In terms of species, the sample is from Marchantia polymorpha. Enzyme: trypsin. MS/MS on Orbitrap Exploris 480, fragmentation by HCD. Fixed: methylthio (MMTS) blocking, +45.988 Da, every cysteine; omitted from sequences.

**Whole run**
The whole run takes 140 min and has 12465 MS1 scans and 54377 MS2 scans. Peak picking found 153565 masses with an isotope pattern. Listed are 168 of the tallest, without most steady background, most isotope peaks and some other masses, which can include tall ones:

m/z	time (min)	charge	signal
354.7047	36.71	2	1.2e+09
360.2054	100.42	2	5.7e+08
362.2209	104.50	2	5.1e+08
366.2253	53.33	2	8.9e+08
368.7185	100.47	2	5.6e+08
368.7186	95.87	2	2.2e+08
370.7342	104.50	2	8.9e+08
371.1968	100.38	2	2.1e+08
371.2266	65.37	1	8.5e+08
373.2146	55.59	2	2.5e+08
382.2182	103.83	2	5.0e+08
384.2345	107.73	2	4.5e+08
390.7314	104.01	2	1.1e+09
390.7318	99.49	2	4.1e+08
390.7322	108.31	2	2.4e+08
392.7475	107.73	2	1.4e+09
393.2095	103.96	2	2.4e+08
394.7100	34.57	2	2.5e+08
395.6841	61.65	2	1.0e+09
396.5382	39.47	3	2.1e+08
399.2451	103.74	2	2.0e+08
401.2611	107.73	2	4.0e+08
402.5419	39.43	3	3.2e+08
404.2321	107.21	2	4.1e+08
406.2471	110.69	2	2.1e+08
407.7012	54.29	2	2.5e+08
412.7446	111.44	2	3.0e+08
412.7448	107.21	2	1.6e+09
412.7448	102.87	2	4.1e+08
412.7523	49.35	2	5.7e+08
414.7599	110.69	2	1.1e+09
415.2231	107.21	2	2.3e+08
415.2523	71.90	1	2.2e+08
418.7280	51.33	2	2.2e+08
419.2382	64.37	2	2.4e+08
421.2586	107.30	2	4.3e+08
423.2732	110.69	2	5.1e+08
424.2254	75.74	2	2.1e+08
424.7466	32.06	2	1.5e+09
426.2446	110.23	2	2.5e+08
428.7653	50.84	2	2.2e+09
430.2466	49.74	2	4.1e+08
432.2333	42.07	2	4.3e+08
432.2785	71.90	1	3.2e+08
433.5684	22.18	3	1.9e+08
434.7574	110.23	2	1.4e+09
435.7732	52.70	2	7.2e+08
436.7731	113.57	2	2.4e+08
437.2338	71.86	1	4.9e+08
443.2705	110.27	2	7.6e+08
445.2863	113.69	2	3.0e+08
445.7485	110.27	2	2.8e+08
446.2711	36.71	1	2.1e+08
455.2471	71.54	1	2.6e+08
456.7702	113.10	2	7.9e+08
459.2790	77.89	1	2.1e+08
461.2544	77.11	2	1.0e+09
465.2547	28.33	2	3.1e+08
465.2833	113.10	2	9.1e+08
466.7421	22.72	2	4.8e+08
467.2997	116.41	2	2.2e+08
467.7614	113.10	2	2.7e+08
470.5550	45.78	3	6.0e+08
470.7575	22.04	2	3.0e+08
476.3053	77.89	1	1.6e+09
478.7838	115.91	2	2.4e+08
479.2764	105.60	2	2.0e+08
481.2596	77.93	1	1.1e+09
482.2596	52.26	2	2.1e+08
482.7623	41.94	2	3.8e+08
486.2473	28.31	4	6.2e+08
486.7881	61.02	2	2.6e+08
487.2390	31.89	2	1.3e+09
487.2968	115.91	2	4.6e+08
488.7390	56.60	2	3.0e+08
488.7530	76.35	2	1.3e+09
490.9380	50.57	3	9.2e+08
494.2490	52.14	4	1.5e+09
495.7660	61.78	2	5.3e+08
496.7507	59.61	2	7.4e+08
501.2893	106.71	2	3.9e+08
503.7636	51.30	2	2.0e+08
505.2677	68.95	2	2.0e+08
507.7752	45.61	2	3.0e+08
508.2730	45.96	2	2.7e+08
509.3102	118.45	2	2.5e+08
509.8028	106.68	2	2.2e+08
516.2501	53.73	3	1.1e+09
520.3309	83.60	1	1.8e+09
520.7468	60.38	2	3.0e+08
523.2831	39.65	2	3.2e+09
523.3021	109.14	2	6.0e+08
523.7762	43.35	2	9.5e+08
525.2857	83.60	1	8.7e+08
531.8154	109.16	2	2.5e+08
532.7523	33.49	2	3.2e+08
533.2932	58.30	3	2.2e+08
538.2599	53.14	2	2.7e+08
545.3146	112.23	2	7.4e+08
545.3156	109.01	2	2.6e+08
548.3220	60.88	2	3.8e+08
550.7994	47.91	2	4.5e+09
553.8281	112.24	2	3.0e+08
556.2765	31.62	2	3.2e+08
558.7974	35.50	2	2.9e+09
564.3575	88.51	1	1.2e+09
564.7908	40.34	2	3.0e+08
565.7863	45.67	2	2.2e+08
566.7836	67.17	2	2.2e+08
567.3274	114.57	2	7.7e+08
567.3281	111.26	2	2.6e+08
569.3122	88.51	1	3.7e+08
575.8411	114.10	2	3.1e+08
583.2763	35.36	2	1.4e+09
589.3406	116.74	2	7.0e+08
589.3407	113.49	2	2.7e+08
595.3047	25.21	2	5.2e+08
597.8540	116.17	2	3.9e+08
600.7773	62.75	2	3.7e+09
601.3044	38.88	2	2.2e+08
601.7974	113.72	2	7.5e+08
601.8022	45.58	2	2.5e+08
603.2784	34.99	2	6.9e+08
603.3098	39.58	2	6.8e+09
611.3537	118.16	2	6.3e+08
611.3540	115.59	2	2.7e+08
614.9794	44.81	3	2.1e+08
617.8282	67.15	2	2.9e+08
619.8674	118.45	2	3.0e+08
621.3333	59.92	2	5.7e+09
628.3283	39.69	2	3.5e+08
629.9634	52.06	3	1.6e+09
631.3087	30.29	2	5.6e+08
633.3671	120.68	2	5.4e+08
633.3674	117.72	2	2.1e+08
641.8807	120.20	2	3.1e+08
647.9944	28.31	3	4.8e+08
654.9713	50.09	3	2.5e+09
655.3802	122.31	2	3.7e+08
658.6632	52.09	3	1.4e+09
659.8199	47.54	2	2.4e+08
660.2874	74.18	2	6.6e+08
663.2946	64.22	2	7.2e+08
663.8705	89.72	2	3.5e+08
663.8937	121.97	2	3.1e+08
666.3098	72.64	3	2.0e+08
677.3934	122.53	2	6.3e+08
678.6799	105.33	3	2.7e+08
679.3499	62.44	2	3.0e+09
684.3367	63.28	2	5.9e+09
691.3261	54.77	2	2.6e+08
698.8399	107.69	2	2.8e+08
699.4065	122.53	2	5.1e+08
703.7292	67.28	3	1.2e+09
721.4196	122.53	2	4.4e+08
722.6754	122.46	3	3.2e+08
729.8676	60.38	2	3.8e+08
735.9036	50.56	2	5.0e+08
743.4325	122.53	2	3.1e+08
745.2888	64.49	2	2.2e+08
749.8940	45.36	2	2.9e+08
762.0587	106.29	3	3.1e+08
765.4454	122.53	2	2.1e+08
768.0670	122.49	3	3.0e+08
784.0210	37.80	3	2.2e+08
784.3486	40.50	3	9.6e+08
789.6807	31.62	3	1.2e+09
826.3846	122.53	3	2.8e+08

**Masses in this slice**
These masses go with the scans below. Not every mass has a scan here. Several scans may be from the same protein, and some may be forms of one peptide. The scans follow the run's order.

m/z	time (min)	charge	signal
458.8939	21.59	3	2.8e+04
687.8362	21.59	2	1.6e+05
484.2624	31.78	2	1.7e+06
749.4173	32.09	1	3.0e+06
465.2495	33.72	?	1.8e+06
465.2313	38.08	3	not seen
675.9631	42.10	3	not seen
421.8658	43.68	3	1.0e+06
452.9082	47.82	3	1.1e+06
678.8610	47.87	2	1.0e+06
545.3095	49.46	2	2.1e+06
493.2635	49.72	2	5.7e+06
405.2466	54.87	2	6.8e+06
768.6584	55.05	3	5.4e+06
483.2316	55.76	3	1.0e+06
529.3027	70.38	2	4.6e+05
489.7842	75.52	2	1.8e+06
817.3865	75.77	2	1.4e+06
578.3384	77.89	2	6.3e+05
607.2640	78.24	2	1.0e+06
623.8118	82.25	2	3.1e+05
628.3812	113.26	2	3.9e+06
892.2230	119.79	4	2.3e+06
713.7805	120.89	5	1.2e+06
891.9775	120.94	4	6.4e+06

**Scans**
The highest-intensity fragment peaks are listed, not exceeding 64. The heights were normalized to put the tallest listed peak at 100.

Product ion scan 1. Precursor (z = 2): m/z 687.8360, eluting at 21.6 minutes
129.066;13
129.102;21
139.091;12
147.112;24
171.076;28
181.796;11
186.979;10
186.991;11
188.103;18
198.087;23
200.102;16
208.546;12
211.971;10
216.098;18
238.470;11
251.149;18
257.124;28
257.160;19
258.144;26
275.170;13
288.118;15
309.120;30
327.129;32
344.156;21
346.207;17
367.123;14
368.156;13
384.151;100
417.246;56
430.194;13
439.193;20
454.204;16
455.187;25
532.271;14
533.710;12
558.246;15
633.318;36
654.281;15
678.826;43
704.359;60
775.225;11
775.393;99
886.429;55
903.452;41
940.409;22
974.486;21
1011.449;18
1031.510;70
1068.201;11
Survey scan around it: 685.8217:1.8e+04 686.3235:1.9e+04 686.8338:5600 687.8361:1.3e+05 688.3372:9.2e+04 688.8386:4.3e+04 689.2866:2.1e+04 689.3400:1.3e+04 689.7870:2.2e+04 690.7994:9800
Candidate: QSQGAQAATDAAQK, fairly confident, 90%
Ion assignments: 129.066 [GA internal] | 129.102 [y1-H2O] | 147.112 [y1] | 188.103 [a2] | 198.087 [b2-H2O] | 200.102 [AQ internal] | 216.098 [b2] | 257.124 [QGA internal] | 257.160 [y2-H2O] | 258.144 [y2-NH3] | 275.170 [y2] | 288.118 [ATD internal] | 327.129 [b3-NH3] | 344.156 [b3] | 346.207 [y3] | 384.151 [b4-NH3] | 417.246 [y4] | 454.204 [b5-H2O] | 455.187 [b5-NH3] | 532.271 [y5] | 633.318 [y6] | 654.281 [b7-NH3] | 678.826 [precursor-H2O++] | 704.359 [y7] | 775.393 [y8] | 886.429 [y9-NH3] | 903.452 [y9] | 940.409 [b10-H2O] | 974.486 [y10] | 1011.449 [b11-H2O] | 1031.510 [y11]

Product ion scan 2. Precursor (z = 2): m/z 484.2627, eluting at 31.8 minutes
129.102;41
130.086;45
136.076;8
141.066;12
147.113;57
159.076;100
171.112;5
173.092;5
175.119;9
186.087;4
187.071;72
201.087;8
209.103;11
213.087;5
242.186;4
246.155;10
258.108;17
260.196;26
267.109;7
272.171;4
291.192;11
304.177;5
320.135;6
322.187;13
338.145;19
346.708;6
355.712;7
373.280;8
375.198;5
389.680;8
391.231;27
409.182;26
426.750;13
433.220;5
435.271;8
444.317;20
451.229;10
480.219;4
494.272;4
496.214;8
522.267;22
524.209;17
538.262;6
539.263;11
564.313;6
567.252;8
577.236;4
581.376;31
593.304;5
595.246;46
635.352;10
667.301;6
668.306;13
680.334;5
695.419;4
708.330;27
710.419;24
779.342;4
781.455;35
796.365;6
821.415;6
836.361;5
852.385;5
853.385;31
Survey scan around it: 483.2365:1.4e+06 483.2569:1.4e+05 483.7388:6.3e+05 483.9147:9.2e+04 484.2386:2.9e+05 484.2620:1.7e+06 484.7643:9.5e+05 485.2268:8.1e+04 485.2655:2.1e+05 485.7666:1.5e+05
Candidate: DAAEHAILK, confident, 99%
Ion assignments: 129.102 [y1-H2O] | 130.086 [y1-NH3] | 147.113 [y1] | 159.076 [a2] | 173.092 [AE-CO internal] | 187.071 [b2] | 201.087 [AE internal] | 209.103 [HA internal] | 242.186 [y2-H2O] | 258.108 [b3] | 260.196 [y2] | 267.109 [EH internal] | 291.192 [y5++] | 320.135 [AEH-H2O internal] | 322.187 [HAI internal] | 338.145 [AEH internal] | 346.708 [y6-H2O++] | 355.712 [y6++] | 373.280 [y3] | 391.231 [y7++] | 409.182 [AAEH internal] | 426.750 [y8++] | 435.271 [HAIL internal] | 444.317 [y4] | 451.229 [EHAI internal] | 496.214 [a5] | 524.209 [b5] | 567.252 [a6] | 577.236 [b6-H2O] | 581.376 [y5] | 595.246 [b6] | 680.334 [a7] | 708.330 [b7] | 710.419 [y6] | 781.455 [y7] | 821.415 [b8]
Further peaks fit a co-eluting peptide: LGQEYEAR, charge 2, m/z 483.24; its peaks: 171.112 [b2] | 175.119 [y1] | 246.155 [y2] | 375.198 [y3] | 538.262 [y4] | 667.301 [y5] | 852.385 [y7]

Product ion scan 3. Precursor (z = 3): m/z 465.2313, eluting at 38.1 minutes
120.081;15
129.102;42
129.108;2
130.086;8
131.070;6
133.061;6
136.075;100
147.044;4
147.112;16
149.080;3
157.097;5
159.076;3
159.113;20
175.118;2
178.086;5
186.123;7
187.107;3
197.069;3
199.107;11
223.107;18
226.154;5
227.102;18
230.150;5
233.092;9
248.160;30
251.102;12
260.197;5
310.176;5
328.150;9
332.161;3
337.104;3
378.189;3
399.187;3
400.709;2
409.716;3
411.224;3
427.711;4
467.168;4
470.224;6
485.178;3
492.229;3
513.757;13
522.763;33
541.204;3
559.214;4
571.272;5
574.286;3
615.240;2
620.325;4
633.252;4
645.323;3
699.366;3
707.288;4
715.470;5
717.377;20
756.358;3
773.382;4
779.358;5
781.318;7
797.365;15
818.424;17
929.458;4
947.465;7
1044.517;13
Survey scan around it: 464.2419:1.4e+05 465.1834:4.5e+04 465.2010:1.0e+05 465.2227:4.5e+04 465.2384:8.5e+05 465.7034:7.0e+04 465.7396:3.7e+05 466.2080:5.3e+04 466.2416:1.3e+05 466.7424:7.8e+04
Candidate: YSVPETPKEDTK, confident, 99%
Ion assignments: 129.102 [y1-H2O] | 130.086 [y1-NH3] | 136.075 [imm. Y] | 147.112 [y1] | 159.113 [SV-CO internal] | 187.107 [SV internal] | 199.107 [TP internal] | 223.107 [a2] | 226.154 [PK internal] | 227.102 [PE internal] | 230.150 [y2-H2O] | 233.092 [b2-H2O] | 248.160 [y2] | 251.102 [b2] | 328.150 [PET internal] | 332.161 [b3-H2O] | 400.709 [y7-H2O++] | 409.716 [y7++] | 470.224 [PKED internal] | 492.229 [y4] | 513.757 [y9-H2O++] | 522.763 [y9++] | 571.272 [PKEDT internal] | 620.325 [y5] | 699.366 [y6-H2O] | 717.377 [y6] | 756.358 [b7-H2O] | 818.424 [y7] | 929.458 [y8-H2O] | 947.465 [y8] | 1044.517 [y9]
Further peaks fit a co-eluting peptide: GVQAYTYK, charge 2, m/z 465.24; its peaks: 157.097 [b2] | 310.176 [y2] | 411.224 [y3] | 574.286 [y4] | 645.323 [y5] | 773.382 [y6]

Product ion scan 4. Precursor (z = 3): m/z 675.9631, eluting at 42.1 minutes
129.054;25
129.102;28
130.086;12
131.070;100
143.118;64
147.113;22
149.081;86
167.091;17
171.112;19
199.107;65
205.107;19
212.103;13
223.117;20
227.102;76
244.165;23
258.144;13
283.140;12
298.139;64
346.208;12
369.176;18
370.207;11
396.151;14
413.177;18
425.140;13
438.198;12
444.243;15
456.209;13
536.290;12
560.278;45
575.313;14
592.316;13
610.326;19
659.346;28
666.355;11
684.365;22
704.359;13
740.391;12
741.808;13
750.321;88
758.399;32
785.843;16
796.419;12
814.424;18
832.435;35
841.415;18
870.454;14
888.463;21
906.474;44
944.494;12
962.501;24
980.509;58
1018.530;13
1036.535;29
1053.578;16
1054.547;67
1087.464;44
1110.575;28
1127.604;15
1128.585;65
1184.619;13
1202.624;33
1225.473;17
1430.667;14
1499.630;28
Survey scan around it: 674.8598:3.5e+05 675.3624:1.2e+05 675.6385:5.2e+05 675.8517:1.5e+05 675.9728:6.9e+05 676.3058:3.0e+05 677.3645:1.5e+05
Candidate: PEAASAPGSGNPCHEASAAQK, confident, 99%
Ion assignments: 129.102 [y1-H2O] | 130.086 [y1-NH3] | 147.113 [y1] | 199.107 [a2] | 227.102 [b2] | 258.144 [y2-NH3] | 298.139 [b3] | 346.208 [y3] | 369.176 [b4] | 413.177 [PGSGN internal] | 438.198 [b5-H2O] | 456.209 [b5] | 575.313 [y6] | 704.359 [y7] | 741.808 [y15-NH3++] | 750.321 [y15++] | 785.843 [y16++] | 841.415 [y8] | 1087.464 [y10] | 1499.630 [y15]

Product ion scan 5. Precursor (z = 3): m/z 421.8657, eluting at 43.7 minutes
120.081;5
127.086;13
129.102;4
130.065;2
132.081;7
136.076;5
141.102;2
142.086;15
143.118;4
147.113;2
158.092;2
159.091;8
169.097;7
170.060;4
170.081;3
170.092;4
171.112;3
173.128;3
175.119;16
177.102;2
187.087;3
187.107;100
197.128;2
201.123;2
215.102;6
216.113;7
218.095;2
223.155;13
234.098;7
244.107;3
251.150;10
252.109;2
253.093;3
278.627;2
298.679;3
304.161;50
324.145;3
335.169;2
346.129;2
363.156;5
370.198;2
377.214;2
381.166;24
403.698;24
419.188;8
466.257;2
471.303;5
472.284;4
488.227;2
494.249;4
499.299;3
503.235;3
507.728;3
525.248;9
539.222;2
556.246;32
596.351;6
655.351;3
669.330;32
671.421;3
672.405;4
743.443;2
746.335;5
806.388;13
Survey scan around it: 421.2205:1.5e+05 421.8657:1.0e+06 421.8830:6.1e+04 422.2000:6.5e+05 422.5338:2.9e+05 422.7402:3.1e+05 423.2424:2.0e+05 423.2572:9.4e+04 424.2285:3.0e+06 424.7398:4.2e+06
Candidate: DVGWHIHDER, confident, 99%
Ion assignments: 158.092 [y1-NH3] | 159.091 [imm. W] | 175.119 [y1] | 187.107 [a2] | 215.102 [b2] | 216.113 [GW-CO internal] | 223.155 [HI-CO internal] | 244.107 [GW internal] | 251.150 [HI internal] | 253.093 [HD internal] | 278.627 [y4++] | 304.161 [y2] | 324.145 [WH internal] | 335.169 [y5++] | 381.166 [GWH internal] | 403.698 [y6++] | 419.188 [y3] | 488.227 [y7-NH3++] | 494.249 [GWHI internal] | 503.235 [HIHD internal] | 525.248 [y8++] | 539.222 [y4-NH3] | 556.246 [y4] | 669.330 [y5] | 806.388 [y6]

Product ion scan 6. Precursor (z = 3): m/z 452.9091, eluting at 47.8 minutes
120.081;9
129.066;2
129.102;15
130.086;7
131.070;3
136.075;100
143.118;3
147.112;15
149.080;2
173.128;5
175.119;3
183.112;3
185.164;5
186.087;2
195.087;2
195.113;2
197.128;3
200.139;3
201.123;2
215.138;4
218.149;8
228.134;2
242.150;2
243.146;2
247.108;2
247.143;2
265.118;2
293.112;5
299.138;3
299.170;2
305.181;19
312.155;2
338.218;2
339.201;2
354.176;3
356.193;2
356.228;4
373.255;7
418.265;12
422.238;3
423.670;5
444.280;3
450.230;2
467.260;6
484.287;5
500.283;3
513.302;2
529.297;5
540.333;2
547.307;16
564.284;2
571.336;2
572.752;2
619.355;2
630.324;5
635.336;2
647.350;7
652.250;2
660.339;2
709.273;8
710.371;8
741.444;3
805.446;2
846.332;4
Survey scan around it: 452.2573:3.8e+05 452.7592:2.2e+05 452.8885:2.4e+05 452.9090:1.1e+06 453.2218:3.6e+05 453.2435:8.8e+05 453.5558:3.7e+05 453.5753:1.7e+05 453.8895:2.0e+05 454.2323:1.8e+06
Candidate: KNLQYYEISAK, confident, 99%
Ion assignments: 129.102 [y1-H2O] | 130.086 [y1-NH3] | 136.075 [imm. Y] | 147.112 [y1] | 200.139 [y2-H2O] | 201.123 [y2-NH3] | 218.149 [y2] | 228.134 [NL internal] | 242.150 [LQ internal] | 243.146 [b2] | 265.118 [YE-CO internal] | 293.112 [YE internal] | 305.181 [y3] | 338.218 [b3-H2O] | 339.201 [b3-NH3] | 356.193 [NLQ internal] | 356.228 [b3] | 418.265 [y4] | 467.260 [b4-NH3] | 484.287 [b4] | 529.297 [y5-H2O] | 547.307 [y5] | 619.355 [a5] | 630.324 [b5-NH3] | 647.350 [b5] | 710.371 [y6]

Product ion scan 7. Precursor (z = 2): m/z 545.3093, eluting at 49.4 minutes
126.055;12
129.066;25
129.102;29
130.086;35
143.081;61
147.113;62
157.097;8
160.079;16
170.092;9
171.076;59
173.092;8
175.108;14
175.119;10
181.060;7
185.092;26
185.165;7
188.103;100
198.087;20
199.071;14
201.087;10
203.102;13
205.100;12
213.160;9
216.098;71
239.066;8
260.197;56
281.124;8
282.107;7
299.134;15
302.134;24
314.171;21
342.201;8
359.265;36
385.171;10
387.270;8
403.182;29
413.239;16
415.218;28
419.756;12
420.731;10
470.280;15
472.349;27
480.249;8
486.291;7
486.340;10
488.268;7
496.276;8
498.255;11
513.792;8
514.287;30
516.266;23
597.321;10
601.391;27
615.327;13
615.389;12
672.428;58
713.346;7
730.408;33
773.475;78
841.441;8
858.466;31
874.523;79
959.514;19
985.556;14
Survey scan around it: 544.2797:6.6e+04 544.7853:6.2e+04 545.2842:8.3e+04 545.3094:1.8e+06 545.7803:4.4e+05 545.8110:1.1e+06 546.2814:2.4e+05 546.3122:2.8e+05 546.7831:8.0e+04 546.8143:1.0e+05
Candidate: NTTTAEIVIK, confident, 99%
Ion assignments: 129.102 [y1-H2O] | 130.086 [y1-NH3] | 147.113 [y1] | 173.092 [TA internal] | 175.108 [TT-CO internal] | 185.092 [TT-H2O internal] | 185.165 [IV-CO internal] | 188.103 [a2] | 198.087 [b2-H2O] | 199.071 [b2-NH3] | 201.087 [AE internal] | 203.102 [TT internal] | 213.160 [IV internal] | 216.098 [b2] | 260.197 [y2] | 299.134 [b3-H2O] | 302.134 [TAE internal] | 314.171 [AEI internal] | 342.201 [EIV internal] | 359.265 [y3] | 403.182 [TTAE internal] | 413.239 [AEIV internal] | 415.218 [TAEI internal] | 472.349 [y4] | 601.391 [y5] | 672.428 [y6] | 713.346 [b7-H2O] | 773.475 [y7] | 874.523 [y8]
Further peaks fit a co-eluting peptide: MTQDEVVIR, charge 2, m/z 545.78; its peaks: 175.119 [y1] | 387.270 [y3] | 486.340 [y4] | 730.408 [y6] | 858.466 [y7] | 959.514 [y8]

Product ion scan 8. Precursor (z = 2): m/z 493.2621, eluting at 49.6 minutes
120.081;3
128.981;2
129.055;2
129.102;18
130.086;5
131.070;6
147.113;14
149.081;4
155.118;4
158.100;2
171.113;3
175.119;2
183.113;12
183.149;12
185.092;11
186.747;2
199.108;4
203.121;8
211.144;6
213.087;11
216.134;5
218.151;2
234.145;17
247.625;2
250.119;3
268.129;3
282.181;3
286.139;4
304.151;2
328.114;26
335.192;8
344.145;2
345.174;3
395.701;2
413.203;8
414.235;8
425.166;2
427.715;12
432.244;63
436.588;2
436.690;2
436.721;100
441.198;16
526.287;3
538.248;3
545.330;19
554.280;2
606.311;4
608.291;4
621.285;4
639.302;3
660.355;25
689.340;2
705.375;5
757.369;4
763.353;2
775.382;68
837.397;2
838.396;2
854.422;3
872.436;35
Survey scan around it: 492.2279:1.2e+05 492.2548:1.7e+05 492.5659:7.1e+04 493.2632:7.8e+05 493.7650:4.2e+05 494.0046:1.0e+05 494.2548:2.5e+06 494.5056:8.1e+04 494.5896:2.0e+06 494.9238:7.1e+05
Candidate: LPDDLPTSK, confident, 99%
Ion assignments: 129.102 [y1-H2O] | 130.086 [y1-NH3] | 147.113 [y1] | 171.113 [PT-CO internal] | 183.149 [a2] | 185.092 [PD-CO internal] | 199.108 [PT internal] | 211.144 [b2] | 213.087 [PD internal] | 216.134 [y2-H2O] | 234.145 [y2] | 268.129 [PTS-H2O internal] | 286.139 [PTS internal] | 328.114 [PDD internal] | 335.192 [y3] | 344.145 [DDL internal] | 413.203 [a4] | 414.235 [y4-H2O] | 427.715 [y8-H2O++] | 432.244 [y4] | 436.721 [y8++] | 441.198 [b4] | 526.287 [a5] | 538.248 [PDDLP internal] | 545.330 [y5] | 554.280 [b5] | 639.302 [PDDLPT internal] | 660.355 [y6] | 757.369 [y7-H2O] | 775.382 [y7] | 854.422 [y8-H2O] | 872.436 [y8]

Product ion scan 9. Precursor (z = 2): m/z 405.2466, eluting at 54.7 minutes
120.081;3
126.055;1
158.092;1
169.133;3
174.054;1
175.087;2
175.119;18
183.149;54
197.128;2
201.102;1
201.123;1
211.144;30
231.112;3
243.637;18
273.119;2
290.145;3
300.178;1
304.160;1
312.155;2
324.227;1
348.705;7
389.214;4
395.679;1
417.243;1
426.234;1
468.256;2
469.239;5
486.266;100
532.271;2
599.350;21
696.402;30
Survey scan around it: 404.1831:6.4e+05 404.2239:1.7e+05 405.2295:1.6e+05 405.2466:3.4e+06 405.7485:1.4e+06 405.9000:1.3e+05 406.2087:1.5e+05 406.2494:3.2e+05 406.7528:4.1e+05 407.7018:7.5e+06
Candidate: IPLPVDR, confident, 99%
Ion assignments: 158.092 [y1-NH3] | 169.133 [PV-CO internal] | 175.119 [y1] | 183.149 [a2] | 197.128 [PV internal] | 211.144 [b2] | 243.637 [y4++] | 273.119 [y2-NH3] | 290.145 [y2] | 300.178 [y5++] | 312.155 [PVD internal] | 324.227 [b3] | 348.705 [y6++] | 389.214 [y3] | 468.256 [y4-H2O] | 469.239 [y4-NH3] | 486.266 [y4] | 599.350 [y5] | 696.402 [y6]

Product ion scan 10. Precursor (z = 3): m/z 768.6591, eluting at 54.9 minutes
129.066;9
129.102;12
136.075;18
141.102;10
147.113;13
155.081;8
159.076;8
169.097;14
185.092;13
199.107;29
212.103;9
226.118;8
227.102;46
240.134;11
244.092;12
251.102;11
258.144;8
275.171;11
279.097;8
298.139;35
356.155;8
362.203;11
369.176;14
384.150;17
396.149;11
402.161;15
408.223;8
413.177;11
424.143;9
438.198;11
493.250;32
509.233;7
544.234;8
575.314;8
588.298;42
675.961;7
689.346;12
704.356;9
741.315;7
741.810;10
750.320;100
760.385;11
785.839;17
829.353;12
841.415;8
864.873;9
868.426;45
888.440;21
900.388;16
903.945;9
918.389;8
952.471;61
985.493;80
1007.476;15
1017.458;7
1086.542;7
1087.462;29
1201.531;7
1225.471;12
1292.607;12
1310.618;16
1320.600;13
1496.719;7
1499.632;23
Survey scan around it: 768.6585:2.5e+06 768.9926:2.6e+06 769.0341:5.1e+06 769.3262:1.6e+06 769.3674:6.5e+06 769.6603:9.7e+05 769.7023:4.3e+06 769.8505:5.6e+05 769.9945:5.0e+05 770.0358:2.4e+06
Compared with scan 4, the neutral mass is about 278.09 Da heavier. Recurring here: scan 4's y1, y6, y7, y8, y10, y15, y15++ and y16++.
Candidate: YDPEAASAPGSGNPCHEASAAQK, confident, 99%
Ion assignments: 129.102 [y1-H2O] | 136.075 [imm. Y] | 147.113 [y1] | 226.118 [APG internal] | 251.102 [a2] | 258.144 [y2-NH3] | 275.171 [y2] | 279.097 [b2] | 298.139 [PEA internal] | 356.155 [SGNP internal] | 369.176 [PEAA internal] | 413.177 [PGSGN internal] | 544.234 [y10++] | 575.314 [y6] | 675.961 [y21+++] | 704.356 [y7] | 741.315 [y15-H2O++] | 741.810 [y15-NH3++] | 750.320 [y15++] | 785.839 [y16++] | 829.353 [y17++] | 841.415 [y8] | 864.873 [y18++] | 900.388 [y19++] | 1087.462 [y10] | 1499.632 [y15]

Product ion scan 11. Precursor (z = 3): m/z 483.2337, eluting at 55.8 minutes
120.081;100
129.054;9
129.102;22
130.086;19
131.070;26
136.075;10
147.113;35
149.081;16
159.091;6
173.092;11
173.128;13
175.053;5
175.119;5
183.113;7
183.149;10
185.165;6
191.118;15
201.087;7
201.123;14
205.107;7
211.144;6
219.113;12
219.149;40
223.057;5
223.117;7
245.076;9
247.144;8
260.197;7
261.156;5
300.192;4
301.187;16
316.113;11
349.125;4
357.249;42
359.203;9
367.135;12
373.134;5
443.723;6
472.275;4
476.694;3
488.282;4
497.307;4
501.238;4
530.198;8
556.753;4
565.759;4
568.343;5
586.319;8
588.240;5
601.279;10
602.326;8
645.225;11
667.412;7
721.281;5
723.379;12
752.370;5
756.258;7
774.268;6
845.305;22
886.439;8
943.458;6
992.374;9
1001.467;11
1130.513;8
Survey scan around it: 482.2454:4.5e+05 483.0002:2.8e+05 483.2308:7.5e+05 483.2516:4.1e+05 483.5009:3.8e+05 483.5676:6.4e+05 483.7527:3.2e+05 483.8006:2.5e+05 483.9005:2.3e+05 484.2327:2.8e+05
Candidate: VFAEDYHNDPLK, confident, 99%
Ion assignments: 120.081 [imm. F] | 129.102 [y1-H2O] | 130.086 [y1-NH3] | 136.075 [imm. Y] | 147.113 [y1] | 173.092 [AE-CO internal] | 183.149 [PL-CO internal] | 191.118 [FA-CO internal] | 201.087 [AE internal] | 211.144 [PL internal] | 219.113 [FA internal] | 219.149 [a2] | 245.076 [ED internal] | 247.144 [b2] | 260.197 [y2] | 316.113 [AED internal] | 357.249 [y3] | 367.135 [HND internal] | 443.723 [y7++] | 472.275 [y4] | 501.238 [y8++] | 530.198 [DYHN internal] | 556.753 [y9-H2O++] | 565.759 [y9++] | 586.319 [y5] | 601.279 [y10++] | 723.379 [y6] | 886.439 [y7] | 1001.467 [y8] | 1130.513 [y9]

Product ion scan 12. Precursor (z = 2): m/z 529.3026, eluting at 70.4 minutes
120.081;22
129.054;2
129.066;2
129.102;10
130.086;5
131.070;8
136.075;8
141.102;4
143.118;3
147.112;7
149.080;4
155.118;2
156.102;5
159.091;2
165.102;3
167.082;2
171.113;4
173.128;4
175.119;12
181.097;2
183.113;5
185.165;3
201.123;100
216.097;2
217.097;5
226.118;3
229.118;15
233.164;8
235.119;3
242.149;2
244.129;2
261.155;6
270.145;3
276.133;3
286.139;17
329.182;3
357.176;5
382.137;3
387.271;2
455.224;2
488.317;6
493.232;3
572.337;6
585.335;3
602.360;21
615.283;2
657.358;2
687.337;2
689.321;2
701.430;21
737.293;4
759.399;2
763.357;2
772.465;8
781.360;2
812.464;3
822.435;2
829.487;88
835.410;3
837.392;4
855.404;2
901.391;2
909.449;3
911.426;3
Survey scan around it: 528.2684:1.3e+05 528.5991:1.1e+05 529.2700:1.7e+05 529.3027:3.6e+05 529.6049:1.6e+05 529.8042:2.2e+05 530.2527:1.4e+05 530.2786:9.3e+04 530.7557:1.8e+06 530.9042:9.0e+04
Candidate: DIGAVNTLVR, confident, 99%
Ion assignments: 129.066 [GA internal] | 143.118 [IG-CO internal] | 171.113 [IG internal] | 175.119 [y1] | 201.123 [a2] | 216.097 [NT internal] | 229.118 [b2] | 242.149 [IGA internal] | 286.139 [b3] | 329.182 [a4] | 357.176 [b4] | 387.271 [y3] | 488.317 [y4] | 585.335 [y5-NH3] | 602.360 [y5] | 701.430 [y6] | 772.465 [y7] | 812.464 [y8-NH3] | 829.487 [y8]

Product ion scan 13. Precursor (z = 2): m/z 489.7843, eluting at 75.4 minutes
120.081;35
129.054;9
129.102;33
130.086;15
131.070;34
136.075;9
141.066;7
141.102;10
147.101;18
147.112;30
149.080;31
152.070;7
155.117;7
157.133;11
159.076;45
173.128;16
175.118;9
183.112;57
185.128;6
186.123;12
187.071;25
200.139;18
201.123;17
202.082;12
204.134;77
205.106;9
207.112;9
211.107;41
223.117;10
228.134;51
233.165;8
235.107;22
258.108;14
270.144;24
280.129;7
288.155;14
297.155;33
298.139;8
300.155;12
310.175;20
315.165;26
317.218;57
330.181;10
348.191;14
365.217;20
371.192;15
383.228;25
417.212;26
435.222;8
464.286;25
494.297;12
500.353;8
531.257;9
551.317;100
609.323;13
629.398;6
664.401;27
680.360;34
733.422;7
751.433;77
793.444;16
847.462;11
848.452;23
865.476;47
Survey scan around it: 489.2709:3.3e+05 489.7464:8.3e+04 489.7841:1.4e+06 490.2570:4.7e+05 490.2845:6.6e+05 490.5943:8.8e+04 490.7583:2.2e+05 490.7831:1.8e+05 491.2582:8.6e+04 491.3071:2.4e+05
Candidate: LNSISFLGK, confident, 99%
Ion assignments: 120.081 [imm. F] | 129.102 [y1-H2O] | 130.086 [y1-NH3] | 147.112 [y1] | 173.128 [SI-CO internal] | 183.112 [SI-H2O internal] | 186.123 [y2-H2O] | 200.139 [a2] | 201.123 [SI internal] | 202.082 [NS internal] | 204.134 [y2] | 207.112 [SF-CO internal] | 211.107 [b2-NH3] | 228.134 [b2] | 235.107 [SF internal] | 270.144 [SIS-H2O internal] | 288.155 [SIS internal] | 297.155 [b3-H2O] | 298.139 [b3-NH3] | 315.165 [b3] | 317.218 [y3] | 330.181 [ISF-H2O internal] | 348.191 [ISF internal] | 435.222 [SISF internal] | 464.286 [y4] | 551.317 [y5] | 664.401 [y6] | 733.422 [y7-H2O] | 751.433 [y7] | 847.462 [y8-H2O] | 848.452 [y8-NH3] | 865.476 [y8]
Further peaks fit a co-eluting peptide: DALADALYK, charge 2, m/z 490.26; its peaks: 187.071 [b2] | 300.155 [b3] | 310.175 [y2] | 371.192 [b4] | 494.297 [y4] | 609.323 [y5] | 680.360 [y6] | 793.444 [y7]

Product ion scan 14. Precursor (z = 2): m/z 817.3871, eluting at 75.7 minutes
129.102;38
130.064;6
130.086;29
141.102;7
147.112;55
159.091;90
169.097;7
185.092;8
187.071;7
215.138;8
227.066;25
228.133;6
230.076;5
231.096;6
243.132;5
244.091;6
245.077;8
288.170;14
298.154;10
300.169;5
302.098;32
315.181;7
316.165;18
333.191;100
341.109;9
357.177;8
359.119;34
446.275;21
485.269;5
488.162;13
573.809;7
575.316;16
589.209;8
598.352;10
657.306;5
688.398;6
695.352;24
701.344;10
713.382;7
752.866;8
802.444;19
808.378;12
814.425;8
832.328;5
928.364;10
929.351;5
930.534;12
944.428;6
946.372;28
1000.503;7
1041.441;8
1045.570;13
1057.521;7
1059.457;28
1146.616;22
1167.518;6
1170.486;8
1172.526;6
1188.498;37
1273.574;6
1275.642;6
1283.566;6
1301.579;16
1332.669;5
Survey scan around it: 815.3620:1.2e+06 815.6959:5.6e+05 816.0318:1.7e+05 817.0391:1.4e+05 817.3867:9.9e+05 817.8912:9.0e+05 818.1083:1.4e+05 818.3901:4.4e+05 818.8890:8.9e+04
Candidate: [Acetyl]-SDGGETDKNIEIWK, confident, 99%
Ion assignments: 129.102 [y1-H2O] | 130.086 [y1-NH3] | 147.112 [y1] | 159.091 [imm. W] | 187.071 [GE internal] | 215.138 [IE-CO internal] | 227.066 [b2-H2O] | 228.133 [NI internal] | 230.076 [DGG internal] | 231.096 [ET internal] | 243.132 [IE internal] | 244.091 [GGE internal] | 245.077 [b2] | 300.169 [IW internal] | 302.098 [b3] | 315.181 [y2-H2O] | 316.165 [y2-NH3] | 333.191 [y2] | 341.109 [b4-H2O] | 357.177 [NIE internal] | 359.119 [b4] | 446.275 [y3] | 485.269 [KNIE internal] | 488.162 [b5] | 573.809 [y9++] | 575.316 [y4] | 589.209 [b6] | 688.398 [y5] | 695.352 [y12++] | 752.866 [y13++] | 802.444 [y6] | 808.378 [precursor-H2O++] | 832.328 [b8] | 928.364 [b9-H2O] | 929.351 [b9-NH3] | 930.534 [y7] | 946.372 [b9] | 1041.441 [b10-H2O] | 1045.570 [y8] | 1059.457 [b10] | 1146.616 [y9] | 1170.486 [b11-H2O] | 1188.498 [b11] | 1283.566 [b12-H2O] | 1301.579 [b12] | 1332.669 [y11]

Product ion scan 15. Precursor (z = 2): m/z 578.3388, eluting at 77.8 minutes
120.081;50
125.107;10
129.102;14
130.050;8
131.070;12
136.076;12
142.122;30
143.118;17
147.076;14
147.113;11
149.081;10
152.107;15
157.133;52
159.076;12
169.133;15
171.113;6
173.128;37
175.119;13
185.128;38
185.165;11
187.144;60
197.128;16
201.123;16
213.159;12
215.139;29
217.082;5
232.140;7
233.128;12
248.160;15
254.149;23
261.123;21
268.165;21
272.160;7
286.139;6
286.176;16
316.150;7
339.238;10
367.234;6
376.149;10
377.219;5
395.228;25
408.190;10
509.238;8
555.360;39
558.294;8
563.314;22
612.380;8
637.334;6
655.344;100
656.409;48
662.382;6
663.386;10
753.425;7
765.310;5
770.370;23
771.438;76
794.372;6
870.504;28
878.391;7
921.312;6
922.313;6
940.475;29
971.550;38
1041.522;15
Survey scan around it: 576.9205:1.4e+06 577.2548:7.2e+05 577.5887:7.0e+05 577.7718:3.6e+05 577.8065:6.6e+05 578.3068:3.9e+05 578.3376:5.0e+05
Candidate: ALTVDTPILGR, confident, 99%
Ion assignments: 157.133 [a2] | 175.119 [y1] | 185.128 [b2] | 232.140 [y2] | 268.165 [b3-H2O] | 286.176 [b3] | 316.150 [TVD internal] | 367.234 [b4-H2O] | 377.219 [y7-H2O++] | 555.360 [y5] | 656.409 [y6] | 753.425 [y7-H2O] | 771.438 [y7] | 870.504 [y8] | 971.550 [y9]

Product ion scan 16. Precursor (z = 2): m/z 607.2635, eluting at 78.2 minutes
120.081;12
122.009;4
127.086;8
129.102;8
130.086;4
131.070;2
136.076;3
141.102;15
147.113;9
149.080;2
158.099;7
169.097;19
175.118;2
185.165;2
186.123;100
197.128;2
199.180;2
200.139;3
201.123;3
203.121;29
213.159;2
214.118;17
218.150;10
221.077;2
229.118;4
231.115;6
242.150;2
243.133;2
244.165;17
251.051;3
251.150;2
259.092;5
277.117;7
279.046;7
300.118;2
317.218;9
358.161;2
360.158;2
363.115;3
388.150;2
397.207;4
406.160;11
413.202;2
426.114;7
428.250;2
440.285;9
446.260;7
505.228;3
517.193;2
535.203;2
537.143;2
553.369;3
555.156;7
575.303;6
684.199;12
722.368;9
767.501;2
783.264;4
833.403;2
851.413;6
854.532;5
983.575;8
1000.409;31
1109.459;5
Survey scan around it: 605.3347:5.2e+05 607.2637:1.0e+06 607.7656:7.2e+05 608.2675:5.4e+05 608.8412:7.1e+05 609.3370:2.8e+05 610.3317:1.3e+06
Candidate: NVCEFEEVAK, confident, 99%
Ion assignments: 120.081 [imm. F] | 129.102 [y1-H2O] | 130.086 [y1-NH3] | 147.113 [y1] | 186.123 [a2] | 200.139 [y2-H2O] | 201.123 [y2-NH3] | 214.118 [b2] | 218.150 [y2] | 229.118 [EV internal] | 251.051 [CE-CO internal] | 259.092 [EE internal] | 277.117 [EF internal] | 279.046 [CE internal] | 317.218 [y3] | 358.161 [EEV internal] | 363.115 [b3] | 388.150 [EFE-H2O internal] | 406.160 [EFE internal] | 426.114 [CEF internal] | 428.250 [y4-H2O] | 446.260 [y4] | 505.228 [FEEV internal] | 535.203 [EFEE internal] | 555.156 [CEFE internal] | 575.303 [y5] | 722.368 [y6] | 833.403 [y7-H2O] | 851.413 [y7] | 1000.409 [y8]

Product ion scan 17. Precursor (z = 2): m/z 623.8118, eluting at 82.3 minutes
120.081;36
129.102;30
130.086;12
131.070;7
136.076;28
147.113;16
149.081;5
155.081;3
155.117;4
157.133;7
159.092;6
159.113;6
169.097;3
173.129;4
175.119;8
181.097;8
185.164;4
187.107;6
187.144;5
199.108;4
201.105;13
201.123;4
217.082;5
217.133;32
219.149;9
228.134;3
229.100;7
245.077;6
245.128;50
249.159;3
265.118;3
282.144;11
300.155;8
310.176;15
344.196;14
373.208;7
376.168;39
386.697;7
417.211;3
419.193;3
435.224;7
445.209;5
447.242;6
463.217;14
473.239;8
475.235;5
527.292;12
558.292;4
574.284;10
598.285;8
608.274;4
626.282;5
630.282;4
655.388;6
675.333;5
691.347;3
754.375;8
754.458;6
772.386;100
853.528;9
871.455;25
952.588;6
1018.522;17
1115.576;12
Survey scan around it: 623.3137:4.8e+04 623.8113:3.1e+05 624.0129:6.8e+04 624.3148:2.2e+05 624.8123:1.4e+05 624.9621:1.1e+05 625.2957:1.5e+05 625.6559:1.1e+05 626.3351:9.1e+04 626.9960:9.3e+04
Candidate: MPFVPTTYYK, confident, 99%
Ion assignments: 120.081 [imm. F] | 129.102 [y1-H2O] | 130.086 [y1-NH3] | 136.076 [imm. Y] | 147.113 [y1] | 181.097 [PT-H2O internal] | 199.108 [PT internal] | 201.105 [a2] | 217.133 [PF-CO internal] | 229.100 [b2] | 245.128 [PF internal] | 265.118 [TY internal] | 282.144 [PTT-H2O internal] | 300.155 [PTT internal] | 310.176 [y2] | 344.196 [PFV internal] | 376.168 [b3] | 386.697 [y6++] | 447.242 [a4] | 463.217 [PTTY internal] | 473.239 [y3] | 475.235 [b4] | 558.292 [y9++] | 574.284 [y4] | 626.282 [PTTYY internal] | 675.333 [y5] | 754.375 [y6-H2O] | 772.386 [y6] | 871.455 [y7] | 1018.522 [y8] | 1115.576 [y9]

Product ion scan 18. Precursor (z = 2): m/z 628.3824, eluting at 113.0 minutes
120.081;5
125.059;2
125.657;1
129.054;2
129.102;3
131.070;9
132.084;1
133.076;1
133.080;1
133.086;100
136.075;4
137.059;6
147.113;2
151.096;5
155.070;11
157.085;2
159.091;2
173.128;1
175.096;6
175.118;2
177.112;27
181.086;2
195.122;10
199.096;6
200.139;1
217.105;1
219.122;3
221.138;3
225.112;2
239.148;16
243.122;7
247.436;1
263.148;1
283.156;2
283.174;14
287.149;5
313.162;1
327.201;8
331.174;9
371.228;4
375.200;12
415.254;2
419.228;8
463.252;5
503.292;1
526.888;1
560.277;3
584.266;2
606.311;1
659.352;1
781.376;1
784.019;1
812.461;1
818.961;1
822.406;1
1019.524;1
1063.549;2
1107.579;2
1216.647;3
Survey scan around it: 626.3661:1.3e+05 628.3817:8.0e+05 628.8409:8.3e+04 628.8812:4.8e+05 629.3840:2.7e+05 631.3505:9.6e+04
Candidate: not identified

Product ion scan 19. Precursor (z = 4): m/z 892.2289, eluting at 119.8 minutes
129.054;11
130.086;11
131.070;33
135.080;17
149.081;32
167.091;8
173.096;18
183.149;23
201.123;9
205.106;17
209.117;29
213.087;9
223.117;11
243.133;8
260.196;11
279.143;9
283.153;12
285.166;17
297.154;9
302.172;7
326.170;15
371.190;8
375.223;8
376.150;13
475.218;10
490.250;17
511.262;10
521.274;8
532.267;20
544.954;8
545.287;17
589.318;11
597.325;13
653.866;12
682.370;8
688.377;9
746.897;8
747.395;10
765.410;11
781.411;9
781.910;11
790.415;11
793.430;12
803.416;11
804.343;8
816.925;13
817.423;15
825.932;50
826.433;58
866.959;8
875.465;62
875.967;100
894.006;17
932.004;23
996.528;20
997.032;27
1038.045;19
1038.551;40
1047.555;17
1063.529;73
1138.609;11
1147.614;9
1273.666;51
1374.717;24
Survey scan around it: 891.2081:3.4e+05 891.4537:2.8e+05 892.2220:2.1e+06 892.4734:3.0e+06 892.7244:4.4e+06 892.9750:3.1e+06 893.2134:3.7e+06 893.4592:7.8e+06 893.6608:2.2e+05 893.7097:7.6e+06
Candidate: RQPEGPKPGFVLGESAVLETVTPIPYDVVN[Deamidated]DLK, fairly confident, 90%
Ion assignments: 130.086 [y1-NH3] | 201.123 [TV internal] | 243.133 [LE internal] | 260.196 [y2] | 285.166 [b2] | 302.172 [TVT internal] | 375.223 [y3] | 376.150 [PYD internal] | 475.218 [PYDV internal] | 490.250 [y4] | 511.262 [b4] | 532.267 [y9++] | 589.318 [y5] | 597.325 [b11++] | 653.866 [b12++] | 682.370 [b13++] | 746.897 [b14++] | 747.395 [b14++ M+1] | 781.411 [b15-H2O++] | 781.910 [b15-H2O++ M+1] | 790.415 [b15++] | 793.430 [b7] | 803.416 [y7] | 816.925 [b16-H2O++] | 817.423 [b16-NH3++] | 825.932 [b16++] | 826.433 [b16++ M+1] | 866.959 [b17-NH3++] | 875.465 [b17++] | 875.967 [b17++ M+1] | 932.004 [b18++] | 996.528 [b19++] | 997.032 [b19++ M+1] | 1038.045 [b20-H2O++] | 1038.551 [b20-H2O++ M+1] | 1063.529 [y9] | 1273.666 [y11] | 1374.717 [y12]

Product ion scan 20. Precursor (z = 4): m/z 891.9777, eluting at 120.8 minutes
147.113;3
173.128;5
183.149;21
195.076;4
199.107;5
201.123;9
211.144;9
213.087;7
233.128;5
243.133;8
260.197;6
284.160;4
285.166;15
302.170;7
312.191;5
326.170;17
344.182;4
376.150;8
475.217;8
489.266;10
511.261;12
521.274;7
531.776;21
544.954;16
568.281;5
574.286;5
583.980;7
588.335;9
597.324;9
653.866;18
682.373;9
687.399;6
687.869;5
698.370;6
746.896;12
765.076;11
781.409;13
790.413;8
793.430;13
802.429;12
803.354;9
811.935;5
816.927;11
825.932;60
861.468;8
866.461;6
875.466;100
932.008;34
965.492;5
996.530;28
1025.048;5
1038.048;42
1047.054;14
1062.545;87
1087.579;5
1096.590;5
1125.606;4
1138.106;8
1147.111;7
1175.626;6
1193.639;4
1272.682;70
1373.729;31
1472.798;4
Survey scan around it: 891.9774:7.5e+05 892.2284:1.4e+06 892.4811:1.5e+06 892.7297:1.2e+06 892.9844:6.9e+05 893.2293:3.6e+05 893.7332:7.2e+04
Relative to scan 19, this peptide measures about 1.00 Da lighter. Shared peaks include that scan's b13++, b14++, b15++, b16++, b17++, b18++, b19++ and y2. Shifted by that mass, divided by the ion's charge: scan 19's y7 to 802.429, y9 to 1062.545, y9++ to 531.776, y11 to 1272.682, y12 to 1373.729.
Candidate: RQPEGPKPGFVLGESAVLETVTPIPYDVVNDLK, confident, 99%
Ion assignments: 147.113 [y1] | 173.128 [TV-CO internal] | 183.149 [PI-CO internal] | 199.107 [TP internal] | 201.123 [TV internal] | 211.144 [PI internal] | 243.133 [LE internal] | 260.197 [y2] | 284.160 [TVT-H2O internal] | 285.166 [b2] | 302.170 [TVT internal] | 312.191 [TPI internal] | 326.170 [LET-H2O internal] | 344.182 [LET internal] | 376.150 [PYD internal] | 475.217 [PYDV internal] | 489.266 [y4] | 511.261 [b4] | 531.776 [y9++] | 568.281 [b5] | 574.286 [PYDVV internal] | 583.980 [b17+++] | 588.335 [y5] | 597.324 [b11++] | 653.866 [b12++] | 682.373 [b13++] | 687.399 [y6] | 698.370 [b20+++] | 746.896 [b14++] | 765.076 [b22+++] | 781.409 [b15-H2O++] | 790.413 [b15++] | 793.430 [b7] | 802.429 [y7] | 816.927 [b16-H2O++] | 825.932 [b16++] | 866.461 [b17-H2O++] | 875.466 [b17++] | 932.008 [b18++] | 965.492 [y8] | 996.530 [b19++] | 1038.048 [b20-H2O++] | 1047.054 [b20++] | 1062.545 [y9] | 1087.579 [b21-H2O++] | 1096.590 [b21++] | 1138.106 [b22-H2O++] | 1147.111 [b22++] | 1175.626 [y10] | 1193.639 [b11] | 1272.682 [y11] | 1373.729 [y12] | 1472.798 [y13]

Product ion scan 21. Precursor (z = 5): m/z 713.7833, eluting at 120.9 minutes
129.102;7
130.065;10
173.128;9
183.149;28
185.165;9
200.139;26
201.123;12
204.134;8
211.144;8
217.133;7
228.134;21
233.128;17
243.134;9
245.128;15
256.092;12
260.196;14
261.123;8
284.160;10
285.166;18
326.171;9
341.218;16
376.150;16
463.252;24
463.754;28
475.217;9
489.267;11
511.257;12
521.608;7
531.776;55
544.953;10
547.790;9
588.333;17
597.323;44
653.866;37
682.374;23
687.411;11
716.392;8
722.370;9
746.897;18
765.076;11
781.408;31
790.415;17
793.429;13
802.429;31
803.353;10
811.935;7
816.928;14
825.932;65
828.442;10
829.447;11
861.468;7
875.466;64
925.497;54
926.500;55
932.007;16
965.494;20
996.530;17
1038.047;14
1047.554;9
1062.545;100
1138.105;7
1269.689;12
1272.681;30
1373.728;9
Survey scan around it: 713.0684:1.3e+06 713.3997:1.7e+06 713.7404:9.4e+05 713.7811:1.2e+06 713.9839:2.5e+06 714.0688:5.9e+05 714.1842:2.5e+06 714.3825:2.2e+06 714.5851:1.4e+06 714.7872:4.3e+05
The same neutral mass as scan 20, at another charge and at about the same time. Shared peaks include that scan's y4, y5, y7, y8, y9, y9++, y11 and y12.
Candidate: RQPEGPKPGFVLGESAVLETVTPIPYDVVNDLK, confident, 99%
Ion assignments: 129.102 [y1-H2O] | 173.128 [TV-CO internal] | 183.149 [PI-CO internal] | 201.123 [TV internal] | 211.144 [PI internal] | 233.128 [PY-CO internal] | 243.134 [LE internal] | 260.196 [y2] | 261.123 [PY internal] | 285.166 [b2] | 376.150 [PYD internal] | 475.217 [PYDV internal] | 489.267 [y4] | 511.257 [b4] | 531.776 [y9++] | 547.790 [b10++] | 588.333 [y5] | 597.323 [b11++] | 653.866 [b12++] | 682.374 [b13++] | 746.897 [b14++] | 765.076 [b22+++] | 781.408 [b15-H2O++] | 790.415 [b15++] | 793.429 [b7] | 802.429 [y7] | 816.928 [b16-H2O++] | 825.932 [b16++] | 875.466 [b17++] | 932.007 [b18++] | 965.494 [y8] | 996.530 [b19++] | 1038.047 [b20-H2O++] | 1062.545 [y9] | 1138.105 [b22-H2O++] | 1272.681 [y11] | 1373.728 [y12]

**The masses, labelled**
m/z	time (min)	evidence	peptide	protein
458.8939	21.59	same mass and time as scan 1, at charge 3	QSQGAQAATDAAQK	NAD(P)-binding domain-containing protein (A0A176W156)
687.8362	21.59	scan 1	QSQGAQAATDAAQK	NAD(P)-binding domain-containing protein (A0A176W156)
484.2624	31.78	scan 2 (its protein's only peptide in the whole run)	DAAEHAILK	Protein MON2 homolog (A0AAF6BNR1) (rests on one peptide)
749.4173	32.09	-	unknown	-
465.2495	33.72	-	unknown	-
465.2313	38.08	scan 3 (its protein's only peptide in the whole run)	YSVPETPKEDTK	VHS domain-containing protein (A0A176WLE0) (rests on one peptide)
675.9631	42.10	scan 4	PEAASAPGSGNPCHEASAAQK	DCD of Homo sapiens, a contaminant
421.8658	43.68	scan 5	DVGWHIHDER	Aminomethyltransferase, mitochondrial (A0A176WBQ4)
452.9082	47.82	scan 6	KNLQYYEISAK	GTP-binding nuclear protein (A0A2R6WVA3)
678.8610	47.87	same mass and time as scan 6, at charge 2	KNLQYYEISAK	GTP-binding nuclear protein (A0A2R6WVA3)
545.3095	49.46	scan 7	NTTTAEIVIK	eRF1/Pelota-like N-terminal domain-containing protein (A0AAF6AY83)
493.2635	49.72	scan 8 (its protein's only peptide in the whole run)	LPDDLPTSK	C2 domain-containing protein (A0A176VER7) (rests on one peptide)
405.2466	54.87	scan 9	IPLPVDR	Photosynthesis system II assembly factor Ycf48/Hcf136-like domain-containing protein (A0A176WI58)
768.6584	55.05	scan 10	YDPEAASAPGSGNPCHEASAAQK	DCD of Homo sapiens, a contaminant
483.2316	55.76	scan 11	VFAEDYHNDPLK	Cyclic nucleotide-binding domain-containing protein (A0AAF6BMK5)
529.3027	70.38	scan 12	DIGAVNTLVR	Uncharacterized protein (A0A176WNE9)
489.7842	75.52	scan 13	LNSISFLGK	Photosynthesis system II assembly factor Ycf48/Hcf136-like domain-containing protein (A0A176WI58)
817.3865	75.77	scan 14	[Acetyl]-SDGGETDKNIEIWK	eRF1/Pelota-like N-terminal domain-containing protein (A0AAF6AY83)
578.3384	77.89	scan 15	ALTVDTPILGR	(S)-2-hydroxy-acid oxidase (A0AAF6AK88)
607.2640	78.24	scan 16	NVCEFEEVAK	(S)-2-hydroxy-acid oxidase (A0AAF6AK88)
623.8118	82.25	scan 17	MPFVPTTYYK	Aminomethyltransferase, mitochondrial (A0A176WBQ4)
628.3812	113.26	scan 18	unknown	-
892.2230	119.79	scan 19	RQPEGPKPGFVLGESAVLETVTPIPYDVVN[Deamidated]DLK	60S ribosomal protein L21 (A0A176WA97)
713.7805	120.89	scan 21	RQPEGPKPGFVLGESAVLETVTPIPYDVVNDLK	60S ribosomal protein L21 (A0A176WA97)
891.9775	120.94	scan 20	RQPEGPKPGFVLGESAVLETVTPIPYDVVNDLK	60S ribosomal protein L21 (A0A176WA97)

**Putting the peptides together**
- Scans 4 and 10: 2 peptides of Dermcidin (DCD, P81605, Homo sapiens), a common contaminant. These scans cover residues 20-42 of its 110 residues.
- Scans 5 and 17: 2 peptides of Aminomethyltransferase, mitochondrial (AXG93_1474s1190, A0A176WBQ4). These scans cover residues 599-608 and 824-833 of its 835 residues.
- Scans 7 and 14: 2 peptides of eRF1/Pelota-like N-terminal domain-containing protein (Mp_3g07100, A0AAF6AY83). These scans cover residues 2-15 and 336-345 of its 437 residues.
- Scans 9 and 13: 2 peptides of Photosynthesis system II assembly factor Ycf48/Hcf136-like domain-containing protein (AXG93_2278s1110, A0A176WI58). These scans cover residues 121-127 and 180-188 of its 436 residues.
- Scans 15 and 16: 2 peptides of (S)-2-hydroxy-acid oxidase (Mp_1g01210, A0AAF6AK88). These scans cover residues 10-19 and 158-168 of its 378 residues.